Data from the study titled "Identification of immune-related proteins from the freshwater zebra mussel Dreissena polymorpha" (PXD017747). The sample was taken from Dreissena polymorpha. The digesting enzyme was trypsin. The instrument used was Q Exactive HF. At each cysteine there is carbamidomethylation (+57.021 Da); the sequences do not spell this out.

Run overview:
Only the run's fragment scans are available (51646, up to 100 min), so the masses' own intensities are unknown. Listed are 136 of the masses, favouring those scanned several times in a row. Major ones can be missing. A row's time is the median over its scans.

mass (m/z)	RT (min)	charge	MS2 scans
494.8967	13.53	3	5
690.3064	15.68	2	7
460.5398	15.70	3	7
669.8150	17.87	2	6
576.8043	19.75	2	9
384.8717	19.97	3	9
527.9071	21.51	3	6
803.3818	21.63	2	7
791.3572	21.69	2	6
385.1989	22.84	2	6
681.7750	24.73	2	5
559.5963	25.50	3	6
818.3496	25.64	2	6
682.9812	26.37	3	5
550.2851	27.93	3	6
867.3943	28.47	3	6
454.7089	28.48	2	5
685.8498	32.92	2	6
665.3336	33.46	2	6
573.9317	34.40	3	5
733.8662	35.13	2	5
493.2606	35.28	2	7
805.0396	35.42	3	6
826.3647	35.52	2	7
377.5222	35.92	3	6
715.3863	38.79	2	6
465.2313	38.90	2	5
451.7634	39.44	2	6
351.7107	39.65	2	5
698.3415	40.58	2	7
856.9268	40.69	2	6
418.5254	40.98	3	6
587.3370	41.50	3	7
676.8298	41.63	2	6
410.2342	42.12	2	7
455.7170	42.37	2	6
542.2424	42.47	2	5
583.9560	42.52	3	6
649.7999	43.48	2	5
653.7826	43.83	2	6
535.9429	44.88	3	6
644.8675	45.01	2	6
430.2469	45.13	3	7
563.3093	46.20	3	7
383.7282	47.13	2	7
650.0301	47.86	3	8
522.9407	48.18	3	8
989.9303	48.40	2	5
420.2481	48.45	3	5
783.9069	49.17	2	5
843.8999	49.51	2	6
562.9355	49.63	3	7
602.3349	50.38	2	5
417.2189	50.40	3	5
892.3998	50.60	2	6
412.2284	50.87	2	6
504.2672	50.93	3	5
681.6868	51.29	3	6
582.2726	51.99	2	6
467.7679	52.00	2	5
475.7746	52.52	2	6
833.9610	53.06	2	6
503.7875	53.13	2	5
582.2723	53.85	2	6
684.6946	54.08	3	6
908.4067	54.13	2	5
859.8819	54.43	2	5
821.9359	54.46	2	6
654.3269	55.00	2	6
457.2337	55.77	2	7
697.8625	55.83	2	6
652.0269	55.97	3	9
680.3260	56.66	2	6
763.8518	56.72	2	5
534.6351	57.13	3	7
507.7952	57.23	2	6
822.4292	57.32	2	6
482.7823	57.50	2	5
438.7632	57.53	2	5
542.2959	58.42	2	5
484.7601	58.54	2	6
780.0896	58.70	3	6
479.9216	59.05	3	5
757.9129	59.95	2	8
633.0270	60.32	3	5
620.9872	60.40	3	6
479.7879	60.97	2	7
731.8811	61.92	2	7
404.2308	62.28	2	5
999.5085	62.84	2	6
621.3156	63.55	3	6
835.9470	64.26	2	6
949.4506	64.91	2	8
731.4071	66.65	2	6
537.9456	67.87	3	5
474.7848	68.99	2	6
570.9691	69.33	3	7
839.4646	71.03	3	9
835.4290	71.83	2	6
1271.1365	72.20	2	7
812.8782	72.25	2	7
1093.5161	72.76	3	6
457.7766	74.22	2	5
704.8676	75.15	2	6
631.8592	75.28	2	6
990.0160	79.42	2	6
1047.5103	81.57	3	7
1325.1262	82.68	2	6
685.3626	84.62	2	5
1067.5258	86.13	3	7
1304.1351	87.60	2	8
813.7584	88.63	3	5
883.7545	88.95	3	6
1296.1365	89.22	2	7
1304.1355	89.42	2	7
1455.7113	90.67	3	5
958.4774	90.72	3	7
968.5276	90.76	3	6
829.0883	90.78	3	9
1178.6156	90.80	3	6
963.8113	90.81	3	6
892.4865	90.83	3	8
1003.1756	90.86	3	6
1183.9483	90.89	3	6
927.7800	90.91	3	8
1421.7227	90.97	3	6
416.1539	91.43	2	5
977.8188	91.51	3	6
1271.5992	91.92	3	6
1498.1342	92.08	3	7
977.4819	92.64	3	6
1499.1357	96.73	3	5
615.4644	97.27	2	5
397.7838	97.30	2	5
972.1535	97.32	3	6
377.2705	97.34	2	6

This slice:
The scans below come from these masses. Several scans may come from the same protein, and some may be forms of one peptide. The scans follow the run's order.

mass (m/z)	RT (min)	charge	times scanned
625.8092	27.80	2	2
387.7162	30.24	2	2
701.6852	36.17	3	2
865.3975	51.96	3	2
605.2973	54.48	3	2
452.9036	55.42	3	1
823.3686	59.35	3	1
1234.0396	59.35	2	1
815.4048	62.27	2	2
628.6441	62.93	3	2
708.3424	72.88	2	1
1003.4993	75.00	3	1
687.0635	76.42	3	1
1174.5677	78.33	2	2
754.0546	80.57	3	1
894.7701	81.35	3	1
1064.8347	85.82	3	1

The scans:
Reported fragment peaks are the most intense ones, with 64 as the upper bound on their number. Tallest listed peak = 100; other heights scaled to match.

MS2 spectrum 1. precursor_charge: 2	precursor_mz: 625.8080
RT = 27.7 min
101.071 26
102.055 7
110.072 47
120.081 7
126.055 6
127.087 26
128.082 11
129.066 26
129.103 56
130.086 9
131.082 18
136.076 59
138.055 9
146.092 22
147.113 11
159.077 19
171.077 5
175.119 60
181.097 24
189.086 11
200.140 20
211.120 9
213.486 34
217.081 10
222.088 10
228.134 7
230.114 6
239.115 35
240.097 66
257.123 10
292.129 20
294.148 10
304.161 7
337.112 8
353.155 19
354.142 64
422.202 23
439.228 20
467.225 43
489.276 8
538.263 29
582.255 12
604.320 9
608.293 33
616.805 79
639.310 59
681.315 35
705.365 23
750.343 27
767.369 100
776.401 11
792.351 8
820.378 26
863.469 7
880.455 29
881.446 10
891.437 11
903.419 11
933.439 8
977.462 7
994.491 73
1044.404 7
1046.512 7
Peak identities:
a1	101.07
E immonium	102.06
Y immonium	136.08
y1	175.12
int NI-CO	200.14
int NI	228.13
int QT	230.11
b2-H2O	239.12
b2-NH3	240.10
b2	257.12
y2	304.16
b3-H2O	353.16
b3-NH3	354.14
y3	467.23
y4	538.26
prec-H2O 2+	616.81
y5	639.31
y6-NH3	750.34
y6	767.37
y7	880.46
y8-NH3	977.46
y8	994.49
Best hit: QQNIQTAYER (99%)
From: SRCR domain-containing protein (DPMN_063563, A0A9D4CBS7)

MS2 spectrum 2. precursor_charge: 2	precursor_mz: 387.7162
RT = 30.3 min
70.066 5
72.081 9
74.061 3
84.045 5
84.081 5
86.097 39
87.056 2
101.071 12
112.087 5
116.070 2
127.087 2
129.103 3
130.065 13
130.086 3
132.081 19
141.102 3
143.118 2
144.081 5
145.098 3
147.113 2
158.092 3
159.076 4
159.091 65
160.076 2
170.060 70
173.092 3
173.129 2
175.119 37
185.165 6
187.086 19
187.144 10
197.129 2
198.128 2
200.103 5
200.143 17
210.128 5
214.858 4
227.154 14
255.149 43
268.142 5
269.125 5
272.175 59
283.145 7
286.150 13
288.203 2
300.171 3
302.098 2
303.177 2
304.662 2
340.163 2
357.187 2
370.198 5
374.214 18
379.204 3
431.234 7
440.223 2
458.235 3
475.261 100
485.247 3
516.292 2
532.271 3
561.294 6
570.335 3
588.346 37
Peak identities:
L/I immonium	86.10
R-NH3 immonium	112.09
y1-NH3	158.09
int AS	159.08
W immonium	159.09
y1	175.12
a2	272.18
b2	300.17
prec-NH3 2+	379.20
b4	458.24
y5	475.26
y6-H2O	570.34
y6	588.35
Best hit: WLASAAR (50%)
From: Uncharacterized protein (DPMN_118561, A0A9D4GKB6), if the peptide is right

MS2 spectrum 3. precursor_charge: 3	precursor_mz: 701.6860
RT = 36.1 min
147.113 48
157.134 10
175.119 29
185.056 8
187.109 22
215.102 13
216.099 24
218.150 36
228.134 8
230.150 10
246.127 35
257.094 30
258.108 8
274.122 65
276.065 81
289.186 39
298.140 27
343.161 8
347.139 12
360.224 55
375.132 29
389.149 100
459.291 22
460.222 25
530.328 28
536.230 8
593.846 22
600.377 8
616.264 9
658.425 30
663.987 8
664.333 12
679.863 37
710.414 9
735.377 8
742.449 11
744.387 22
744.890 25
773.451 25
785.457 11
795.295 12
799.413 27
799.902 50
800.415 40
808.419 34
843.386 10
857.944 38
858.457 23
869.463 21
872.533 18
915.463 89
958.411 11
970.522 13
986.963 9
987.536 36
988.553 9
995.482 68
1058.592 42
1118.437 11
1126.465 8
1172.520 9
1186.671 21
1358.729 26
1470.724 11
Peak identities:
y1	147.11
int DV-CO	187.11
int DV	215.10
y2	218.15
int VQ	228.13
y5 2+	230.15
a2	246.13
int QE	258.11
b2	274.12
int CD	276.07
y3	289.19
int DVQ	343.16
y4	360.22
int CDV	375.13
b3	389.15
y5	459.29
y6	530.33
y12 2+	593.85
y7	658.43
y19 3+	663.99
y14 2+	679.86
y15-H2O 2+	735.38
y15 2+	744.39
y15 2+ iso1	744.89
y8	773.45
y16-H2O 2+	799.41
y16-NH3 2+	799.90
y16 2+	808.42
y17 2+	857.94
y9	872.53
y18 2+	915.46
y10-NH3	970.52
y19-NH3 2+	986.96
y10	987.54
y19 2+	995.48
y11	1058.59
y12	1186.67
y14	1358.73
y15-NH3	1470.72
Best hit: ICDVQEGDKADVDKAVAAAK (99%)
From: Omega-crystallin (DPMN_143512, A0A9D4GGH5)

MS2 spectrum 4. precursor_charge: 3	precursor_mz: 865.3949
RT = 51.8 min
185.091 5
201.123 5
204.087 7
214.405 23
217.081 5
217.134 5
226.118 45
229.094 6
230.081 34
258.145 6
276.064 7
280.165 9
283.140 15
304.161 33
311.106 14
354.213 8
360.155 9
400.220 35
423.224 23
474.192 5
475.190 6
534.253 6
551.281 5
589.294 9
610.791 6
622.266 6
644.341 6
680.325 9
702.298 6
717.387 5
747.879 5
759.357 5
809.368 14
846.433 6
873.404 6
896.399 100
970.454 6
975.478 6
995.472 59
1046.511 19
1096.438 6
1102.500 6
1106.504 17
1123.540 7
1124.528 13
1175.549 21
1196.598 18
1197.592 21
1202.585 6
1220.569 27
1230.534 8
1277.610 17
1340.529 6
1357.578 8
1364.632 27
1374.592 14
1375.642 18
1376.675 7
Peak identities:
int ES	217.08
int PQ	226.12
int NN	229.09
y2-H2O	258.15
int GPQ	283.14
int DPF	360.16
b4	400.22
y3	423.22
y4-NH3	534.25
y4	551.28
y10 2+	610.79
b6	644.34
y5	680.33
b7	759.36
y6	809.37
b8	873.40
y7	896.40
y8	995.47
y9-NH3	1106.50
y9	1123.54
y10-H2O	1202.59
y10	1220.57
b11	1230.53
y11	1277.61
b13-NH3	1357.58
y12	1364.63
b13	1374.59
Best hit: KVGDPFDNNNESGPQVSEEQFEK (99%)
From: a variant or close relative of Omega-crystallin (DPMN_143512, A0A9D4GGH5)

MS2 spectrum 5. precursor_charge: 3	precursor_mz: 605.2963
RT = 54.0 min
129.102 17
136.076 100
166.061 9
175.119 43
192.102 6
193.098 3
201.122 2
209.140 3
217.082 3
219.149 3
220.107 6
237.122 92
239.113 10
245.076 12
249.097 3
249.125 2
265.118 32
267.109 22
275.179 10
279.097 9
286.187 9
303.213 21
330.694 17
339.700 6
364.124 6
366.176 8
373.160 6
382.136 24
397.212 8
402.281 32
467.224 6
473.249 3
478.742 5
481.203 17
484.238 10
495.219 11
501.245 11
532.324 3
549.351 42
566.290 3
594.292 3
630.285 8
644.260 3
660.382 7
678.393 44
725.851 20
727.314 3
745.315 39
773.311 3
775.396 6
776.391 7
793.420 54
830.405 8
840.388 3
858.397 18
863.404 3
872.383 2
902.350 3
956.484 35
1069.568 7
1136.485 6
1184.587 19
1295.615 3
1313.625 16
Peak identities:
Y immonium	136.08
y1	175.12
int ED-CO	217.08
a2	237.12
int HE-CO	239.11
int ED	245.08
int HE-H2O	249.10
b2	265.12
int HE	267.11
y4 2+	275.18
int YD	279.10
y2-NH3	286.19
y2	303.21
y5-H2O 2+	330.69
y5 2+	339.70
int HED-H2O	364.12
int VHE	366.18
b6 2+	373.16
int HED	382.14
y6 2+	397.21
y3	402.28
a4	473.25
y7 2+	478.74
int VHED	481.20
y11 3+	484.24
int HEDI	495.22
b4	501.25
y4-NH3	532.32
y4	549.35
b5	630.29
y5-H2O	660.38
y5	678.39
y11 2+	725.85
b6	745.32
y6-NH3	776.39
y6	793.42
a7	830.41
b7-H2O	840.39
b7	858.40
y7	956.48
y8	1069.57
b9	1136.49
y9	1184.59
y10-H2O	1295.62
y10	1313.63
Best hit: TYVHEDIYDEFVKR (99%)
From: Omega-crystallin (DPMN_143512, A0A9D4GGH5)

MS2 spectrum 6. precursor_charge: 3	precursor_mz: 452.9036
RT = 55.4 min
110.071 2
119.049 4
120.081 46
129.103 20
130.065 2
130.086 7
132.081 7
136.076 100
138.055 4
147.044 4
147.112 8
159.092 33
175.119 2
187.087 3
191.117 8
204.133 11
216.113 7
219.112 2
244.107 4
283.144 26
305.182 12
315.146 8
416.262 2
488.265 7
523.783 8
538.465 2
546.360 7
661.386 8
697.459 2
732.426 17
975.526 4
Peak identities:
F immonium	120.08
y1-H2O	129.10
y1-NH3	130.09
Y immonium	136.08
y1	147.11
W immonium	159.09
int FA-CO	191.12
y2	204.13
int GW-CO	216.11
int FA	219.11
int GW	244.11
a2	283.14
y3	305.18
int AGW	315.15
y9 2+	488.27
y10 2+	523.78
y5	546.36
y6	661.39
y7	732.43
y9	975.53
Best hit: YFAGWADKITGK (99%)
From: a variant or close relative of Omega-crystallin (DPMN_143512, A0A9D4GGH5)

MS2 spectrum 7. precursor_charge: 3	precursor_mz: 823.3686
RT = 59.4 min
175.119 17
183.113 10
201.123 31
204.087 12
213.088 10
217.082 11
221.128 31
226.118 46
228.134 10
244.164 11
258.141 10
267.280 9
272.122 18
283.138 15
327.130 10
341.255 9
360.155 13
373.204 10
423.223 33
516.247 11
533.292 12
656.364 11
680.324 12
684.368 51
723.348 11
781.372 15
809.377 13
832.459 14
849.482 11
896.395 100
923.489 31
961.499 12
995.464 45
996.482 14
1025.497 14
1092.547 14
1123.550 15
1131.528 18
Peak identities:
y2-H2O	258.14
b3	272.12
int GPQ	283.14
int DPF	360.16
y3	423.22
b5	516.25
y5	680.32
y6	809.38
y7	896.40
y8	995.46
Best hit: VGDPFDNNNESGPQVSEEQFEK selected as M+2 (85%)
From: a variant or close relative of Omega-crystallin (DPMN_143512, A0A9D4GGH5)

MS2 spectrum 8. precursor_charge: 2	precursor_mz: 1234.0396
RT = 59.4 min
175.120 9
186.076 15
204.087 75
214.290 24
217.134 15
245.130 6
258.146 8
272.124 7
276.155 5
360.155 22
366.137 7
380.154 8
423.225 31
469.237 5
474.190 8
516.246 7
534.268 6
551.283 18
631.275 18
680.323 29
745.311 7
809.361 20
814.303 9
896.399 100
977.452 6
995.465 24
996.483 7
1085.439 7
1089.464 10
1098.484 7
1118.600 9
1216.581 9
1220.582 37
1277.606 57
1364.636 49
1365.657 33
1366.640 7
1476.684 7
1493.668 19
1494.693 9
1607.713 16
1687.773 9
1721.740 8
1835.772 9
Peak identities:
int PF-CO	217.13
int PF	245.13
y2-H2O	258.15
b3	272.12
y2	276.16
int DPF	360.16
y3	423.23
b5	516.25
y4	551.28
b6	631.28
y5	680.32
b7	745.31
y6	809.36
y7	896.40
y8-H2O	977.45
y8	995.47
y19-NH3 2+	1089.46
y10	1220.58
y11	1277.61
y12	1364.64
y13	1493.67
y14	1607.71
y15	1721.74
y16	1835.77
Best hit: VGDPFDNNNESGPQVSEEQFEK selected as M+1 (98%)
From: a variant or close relative of Omega-crystallin (DPMN_143512, A0A9D4GGH5)

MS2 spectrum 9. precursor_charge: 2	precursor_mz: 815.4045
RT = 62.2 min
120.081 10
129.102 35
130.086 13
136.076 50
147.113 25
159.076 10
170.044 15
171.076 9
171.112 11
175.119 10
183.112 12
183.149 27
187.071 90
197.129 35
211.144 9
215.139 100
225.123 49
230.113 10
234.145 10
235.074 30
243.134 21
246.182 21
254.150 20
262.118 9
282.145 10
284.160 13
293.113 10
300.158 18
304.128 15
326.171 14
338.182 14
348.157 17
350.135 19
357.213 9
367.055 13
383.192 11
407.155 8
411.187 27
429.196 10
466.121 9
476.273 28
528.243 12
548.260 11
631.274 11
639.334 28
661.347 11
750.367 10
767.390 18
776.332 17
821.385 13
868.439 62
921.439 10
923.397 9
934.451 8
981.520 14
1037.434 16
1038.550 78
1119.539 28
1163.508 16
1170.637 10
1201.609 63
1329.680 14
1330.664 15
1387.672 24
Peak identities:
y1-H2O	129.10
y1-NH3	130.09
Y immonium	136.08
y1	147.11
int GE-CO	159.08
int LG	171.11
int GE	187.07
a2	215.14
b2-H2O	225.12
int TQ	230.11
b2	243.13
y2	246.18
b3-H2O	282.15
int EY	293.11
b3	300.16
int GEY	350.14
y3-H2O	357.21
int GEYG	407.16
b4-H2O	411.19
b4	429.20
y4	476.27
b6-H2O	631.27
y5	639.33
y6-NH3	750.37
y6	767.39
y7	868.44
y8	981.52
y9	1038.55
y10	1201.61
y11	1330.66
y12	1387.67
Best hit: ELGEYGLTQYTEVK (99%)
From: Omega-crystallin (DPMN_143512, A0A9D4GGH5)

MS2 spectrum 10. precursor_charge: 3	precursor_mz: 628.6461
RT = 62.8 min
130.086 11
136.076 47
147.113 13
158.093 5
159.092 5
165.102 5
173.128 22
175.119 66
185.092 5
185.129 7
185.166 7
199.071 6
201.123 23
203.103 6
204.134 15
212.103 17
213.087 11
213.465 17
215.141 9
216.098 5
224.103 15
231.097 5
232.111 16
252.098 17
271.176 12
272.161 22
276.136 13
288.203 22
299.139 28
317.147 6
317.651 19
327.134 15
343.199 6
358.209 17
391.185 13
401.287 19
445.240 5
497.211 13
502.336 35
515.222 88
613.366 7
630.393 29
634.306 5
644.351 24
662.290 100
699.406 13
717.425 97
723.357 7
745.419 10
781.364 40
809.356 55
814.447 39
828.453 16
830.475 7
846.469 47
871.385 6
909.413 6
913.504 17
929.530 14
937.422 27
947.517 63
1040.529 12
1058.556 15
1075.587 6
Peak identities:
y1-NH3	158.09
y1	175.12
int TE-CO	203.10
int TE-H2O	213.09
int TL	215.14
int SQ	216.10
int TE	231.10
y2-NH3	271.18
int FQ	276.14
y2	288.20
int SQT	317.15
int QTL	343.20
y3	401.29
b4-H2O	497.21
y4	502.34
b4	515.22
y5-NH3	613.37
y5	630.39
b5	662.29
y6	717.43
a6	781.36
b6	809.36
y7-H2O	828.45
y7	846.47
b7	937.42
y8	947.52
y9-NH3	1058.56
y9	1075.59
Best hit: ERNDFFQTESQTLLR (99%)
From: SRCR domain-containing protein (DPMN_063563, A0A9D4CBS7)

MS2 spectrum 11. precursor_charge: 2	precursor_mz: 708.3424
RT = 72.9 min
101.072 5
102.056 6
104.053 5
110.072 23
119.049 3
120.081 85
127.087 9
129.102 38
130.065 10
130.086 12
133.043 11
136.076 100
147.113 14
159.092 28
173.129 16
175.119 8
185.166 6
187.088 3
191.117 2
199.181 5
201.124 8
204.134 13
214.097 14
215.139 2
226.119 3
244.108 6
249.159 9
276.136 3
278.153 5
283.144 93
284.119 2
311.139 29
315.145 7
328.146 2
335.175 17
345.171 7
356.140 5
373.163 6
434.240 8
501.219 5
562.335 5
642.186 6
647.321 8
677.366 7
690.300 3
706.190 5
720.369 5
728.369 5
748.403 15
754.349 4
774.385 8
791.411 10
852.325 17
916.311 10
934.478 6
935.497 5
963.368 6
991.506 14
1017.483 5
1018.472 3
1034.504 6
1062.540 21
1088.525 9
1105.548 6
Peak identities: no assignments
Best hit: unknown

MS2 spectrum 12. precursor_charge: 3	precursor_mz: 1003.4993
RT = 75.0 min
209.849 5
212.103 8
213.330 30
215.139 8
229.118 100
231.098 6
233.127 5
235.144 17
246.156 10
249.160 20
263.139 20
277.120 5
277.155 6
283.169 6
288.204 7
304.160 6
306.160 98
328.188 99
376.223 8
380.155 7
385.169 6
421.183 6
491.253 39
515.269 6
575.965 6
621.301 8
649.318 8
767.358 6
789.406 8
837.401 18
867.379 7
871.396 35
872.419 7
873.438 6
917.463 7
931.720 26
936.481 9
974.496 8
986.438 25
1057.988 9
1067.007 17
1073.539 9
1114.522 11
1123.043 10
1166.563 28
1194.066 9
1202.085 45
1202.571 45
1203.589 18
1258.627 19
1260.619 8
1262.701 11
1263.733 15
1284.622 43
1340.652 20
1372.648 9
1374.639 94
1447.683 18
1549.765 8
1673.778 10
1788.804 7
Peak identities:
int TL	215.14
b2	229.12
int ET	231.10
int VY-CO	235.14
int YI-CO	249.16
int VY	263.14
int YI	277.16
y2	306.16
b3	328.19
int IVY	376.22
y3	421.18
b4	491.25
y5	621.30
y14 2+	837.40
y7	871.40
y8	986.44
y18-NH3 2+	1057.99
y9	1114.52
y19 2+	1123.04
y20 2+	1166.56
y21 2+	1202.09
y22 2+	1258.63
b23-H2O 2+	1284.62
y11	1374.64
y14	1673.78
y15	1788.80
Best hit: DIVYIASLETLDNGKPYKDSYTVDMR selected as M+2 (99%)
From: Omega-crystallin (DPMN_143512, A0A9D4GGH5)

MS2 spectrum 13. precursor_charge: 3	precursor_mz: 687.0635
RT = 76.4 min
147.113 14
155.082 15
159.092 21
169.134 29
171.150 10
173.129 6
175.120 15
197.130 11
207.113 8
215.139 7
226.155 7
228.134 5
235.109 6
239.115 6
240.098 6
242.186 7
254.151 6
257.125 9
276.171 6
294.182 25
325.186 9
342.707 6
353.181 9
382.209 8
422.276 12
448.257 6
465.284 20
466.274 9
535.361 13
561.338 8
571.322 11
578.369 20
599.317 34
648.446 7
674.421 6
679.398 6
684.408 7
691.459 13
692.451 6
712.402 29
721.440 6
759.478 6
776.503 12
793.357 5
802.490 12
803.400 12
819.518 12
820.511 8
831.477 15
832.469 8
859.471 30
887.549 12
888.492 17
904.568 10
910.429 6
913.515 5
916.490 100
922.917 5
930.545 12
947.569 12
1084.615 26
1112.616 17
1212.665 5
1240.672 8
Peak identities:
y1	147.11
int GP	155.08
int PV-CO	169.13
int PV	197.13
int VQ	228.13
int GPV	254.15
int QQ	257.13
y2-H2O	276.17
y2	294.18
int PVQ	325.19
int GPVQ	382.21
y3-NH3	448.26
y3	465.28
y4-NH3	561.34
a5	571.32
y4	578.37
b5	599.32
y5-NH3	674.42
a6	684.41
y5	691.46
b6	712.40
y6-NH3	802.49
y6	819.52
a7	831.48
b7	859.47
a8	888.49
b8	916.49
y7-NH3	930.55
y7	947.57
a10	1084.62
b10	1112.62
b11	1240.67
Best hit: IAREEIFGPVQQIIK(carb)FK (90%)
From: Omega-crystallin (DPMN_143512, A0A9D4GGH5)

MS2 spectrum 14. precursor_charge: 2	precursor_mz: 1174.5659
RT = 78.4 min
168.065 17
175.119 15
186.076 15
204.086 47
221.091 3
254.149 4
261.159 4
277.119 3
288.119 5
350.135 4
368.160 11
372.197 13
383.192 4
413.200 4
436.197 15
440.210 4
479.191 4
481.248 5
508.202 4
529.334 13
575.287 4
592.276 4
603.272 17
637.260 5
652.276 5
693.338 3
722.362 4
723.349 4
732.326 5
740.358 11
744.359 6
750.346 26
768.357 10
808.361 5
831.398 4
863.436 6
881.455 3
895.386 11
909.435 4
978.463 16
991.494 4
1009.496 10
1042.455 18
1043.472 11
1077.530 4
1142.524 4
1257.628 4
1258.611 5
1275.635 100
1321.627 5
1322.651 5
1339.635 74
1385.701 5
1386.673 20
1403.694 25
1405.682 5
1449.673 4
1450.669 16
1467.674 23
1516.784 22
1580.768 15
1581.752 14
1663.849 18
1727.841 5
Peak identities:
y1	175.12
b3-H2O	254.15
int GTE	288.12
int EGY	350.14
int GYF	368.16
y3-CH4SO	372.20
b4-H2O	383.19
y3	436.20
b5-H2O	440.21
int GYFI	481.25
b6-H2O	603.27
y5	652.28
a7	740.36
y7-CH4SO	744.36
b7-H2O	750.35
b7	768.36
y7	808.36
y8-CH4SO	831.40
b8-H2O	863.44
b8	881.46
y8	895.39
y9-CH4SO	978.46
b9-H2O	991.49
b9	1009.50
y9	1042.46
y10-CH4SO	1077.53
y12-CH4SO	1275.64
y12-H2O	1321.63
y12	1339.64
y13-CH4SO	1403.69
y13-H2O	1449.67
y13-NH3	1450.67
y13	1467.67
y14-CH4SO	1516.78
y14	1580.77
y15-CH4SO	1663.85
y15	1727.84
Best hit: LGTEGYFIQPTVFSGVTDNM(ox)R (99%)
From: Omega-crystallin (DPMN_143512, A0A9D4GGH5)

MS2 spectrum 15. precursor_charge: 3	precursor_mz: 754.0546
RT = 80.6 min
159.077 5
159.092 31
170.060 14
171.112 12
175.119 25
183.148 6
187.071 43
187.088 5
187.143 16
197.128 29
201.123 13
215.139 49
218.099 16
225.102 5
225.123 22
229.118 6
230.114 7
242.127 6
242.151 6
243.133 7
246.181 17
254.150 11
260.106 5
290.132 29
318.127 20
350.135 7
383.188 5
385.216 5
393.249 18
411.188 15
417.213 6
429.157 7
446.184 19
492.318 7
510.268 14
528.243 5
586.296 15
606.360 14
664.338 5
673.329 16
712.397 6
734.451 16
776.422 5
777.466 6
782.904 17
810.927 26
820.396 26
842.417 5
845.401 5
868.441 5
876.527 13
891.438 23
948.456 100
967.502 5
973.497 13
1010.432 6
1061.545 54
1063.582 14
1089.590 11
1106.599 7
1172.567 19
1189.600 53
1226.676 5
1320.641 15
Peak identities:
y3 2+	197.13
a2	215.14
b2-H2O	225.12
b2	243.13
y2	246.18
int GEY	350.14
int VK(carb)N	385.22
y3	393.25
b4-H2O	411.19
y4	492.32
y5	606.36
y6	777.47
b8-H2O	845.40
y7	876.53
y9-NH3	1089.59
Best hit: ELGEYGLTQYTEVK(carb)NVFVK (40%)
From: Omega-crystallin (DPMN_143512, A0A9D4GGH5), if the peptide is right

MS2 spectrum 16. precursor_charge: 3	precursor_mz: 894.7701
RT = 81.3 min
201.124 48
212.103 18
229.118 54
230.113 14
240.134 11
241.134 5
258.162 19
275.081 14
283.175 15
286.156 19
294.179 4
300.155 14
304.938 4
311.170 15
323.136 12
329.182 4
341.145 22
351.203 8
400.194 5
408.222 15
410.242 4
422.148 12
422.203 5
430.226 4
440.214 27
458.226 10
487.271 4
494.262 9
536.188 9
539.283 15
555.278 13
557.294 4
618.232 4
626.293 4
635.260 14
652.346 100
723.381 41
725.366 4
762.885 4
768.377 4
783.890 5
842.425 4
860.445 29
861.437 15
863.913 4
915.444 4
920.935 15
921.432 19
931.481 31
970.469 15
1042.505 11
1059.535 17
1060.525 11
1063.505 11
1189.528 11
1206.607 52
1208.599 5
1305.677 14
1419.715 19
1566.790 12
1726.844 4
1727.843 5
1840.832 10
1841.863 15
Peak identities:
a2	201.12
int AGT-H2O	212.10
b2	229.12
int AGT	230.11
int VW-CO	258.16
int NC	275.08
int VW	286.16
y2	294.18
b3	300.16
int AGTV	329.18
y3	351.20
y4	408.22
int NCF	422.15
b5-H2O	440.21
b5	458.23
b6-H2O	539.28
b6	557.29
y6	652.35
y7	723.38
b7-H2O	725.37
y14 2+	783.89
y8	860.45
y15 2+	863.91
y16 2+	920.94
y16 2+ iso1	921.43
y9	931.48
y17 2+	970.47
y10-NH3	1042.51
y10	1059.54
y18 2+	1063.51
y11	1206.61
y12	1305.68
y13	1419.72
y14	1566.79
Best hit: VEAGTVWVNCFNVFQAHAPFGGFK (99%)
From: Omega-crystallin (DPMN_143512, A0A9D4GGH5)

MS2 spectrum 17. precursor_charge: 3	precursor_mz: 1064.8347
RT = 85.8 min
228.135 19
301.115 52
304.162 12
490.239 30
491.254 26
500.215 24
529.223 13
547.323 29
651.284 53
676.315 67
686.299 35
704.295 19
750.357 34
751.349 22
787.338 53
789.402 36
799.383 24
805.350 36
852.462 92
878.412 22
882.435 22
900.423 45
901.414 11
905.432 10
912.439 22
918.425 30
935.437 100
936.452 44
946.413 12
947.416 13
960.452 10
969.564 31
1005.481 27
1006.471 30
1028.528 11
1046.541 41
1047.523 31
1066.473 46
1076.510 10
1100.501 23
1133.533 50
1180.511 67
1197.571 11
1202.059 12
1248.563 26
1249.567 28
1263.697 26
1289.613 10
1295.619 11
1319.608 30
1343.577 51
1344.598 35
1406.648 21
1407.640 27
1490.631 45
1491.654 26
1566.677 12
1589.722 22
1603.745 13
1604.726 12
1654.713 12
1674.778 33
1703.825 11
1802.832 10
Peak identities:
b3	301.12
y5	491.25
b5	529.22
y6	651.28
y7	750.36
y8	878.41
y9-NH3	918.43
y9	935.44
y10	1066.47
y11	1180.51
y12	1343.58
y13	1490.63
b14	1589.72
y14	1603.75
y15	1674.78
y16	1802.83
Best hit: DANLDYVVEYAHQALFYNMGQVCTAGSR (90%)
From: a variant or close relative of Omega-crystallin (DPMN_143512, A0A9D4GGH5)

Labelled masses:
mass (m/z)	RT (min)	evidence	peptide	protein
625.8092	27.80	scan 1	QQNIQTAYER	SRCR domain-containing protein (A0A9D4CBS7)
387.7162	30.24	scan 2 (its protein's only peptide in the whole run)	WLASAAR (uncertain)	Uncharacterized protein (A0A9D4GKB6), if the peptide is right (rests on one peptide)
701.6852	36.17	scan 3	ICDVQEGDKADVDKAVAAAK	Omega-crystallin (A0A9D4GGH5)
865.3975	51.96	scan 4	KVGDPFDNNNESGPQVSEEQFEK	a variant or close relative of Omega-crystallin (A0A9D4GGH5)
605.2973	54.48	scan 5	TYVHEDIYDEFVKR	Omega-crystallin (A0A9D4GGH5)
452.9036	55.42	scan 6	YFAGWADKITGK	a variant or close relative of Omega-crystallin (A0A9D4GGH5)
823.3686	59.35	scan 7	VGDPFDNNNESGPQVSEEQFEK selected as M+2	a variant or close relative of Omega-crystallin (A0A9D4GGH5)
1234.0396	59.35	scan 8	VGDPFDNNNESGPQVSEEQFEK selected as M+1	a variant or close relative of Omega-crystallin (A0A9D4GGH5)
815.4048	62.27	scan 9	ELGEYGLTQYTEVK	Omega-crystallin (A0A9D4GGH5)
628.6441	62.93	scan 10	ERNDFFQTESQTLLR	SRCR domain-containing protein (A0A9D4CBS7)
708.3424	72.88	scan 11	no label	-
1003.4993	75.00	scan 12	DIVYIASLETLDNGKPYKDSYTVDMR selected as M+2	Omega-crystallin (A0A9D4GGH5)
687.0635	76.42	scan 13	IAREEIFGPVQQIIK(carb)FK	Omega-crystallin (A0A9D4GGH5)
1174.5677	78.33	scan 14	LGTEGYFIQPTVFSGVTDNM(ox)R	Omega-crystallin (A0A9D4GGH5)
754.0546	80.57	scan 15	ELGEYGLTQYTEVK(carb)NVFVK (only a guess)	Omega-crystallin (A0A9D4GGH5), if the peptide is right
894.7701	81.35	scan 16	VEAGTVWVNCFNVFQAHAPFGGFK	Omega-crystallin (A0A9D4GGH5)
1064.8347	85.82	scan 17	DANLDYVVEYAHQALFYNMGQVCTAGSR	a variant or close relative of Omega-crystallin (A0A9D4GGH5)

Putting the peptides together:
- Scans 1 and 10: 2 peptides of SRCR domain-containing protein (DPMN_063563, A0A9D4CBS7). These scans cover residues 495-519 of its 1049 residues.
- Scans 3, 4, 5, 6, 7, 8, 9, 12, 13, 14, 16 and 17: 11 peptides of Omega-crystallin (DPMN_143512, A0A9D4GGH5) or of its close relatives. Scan 15 may belong here too.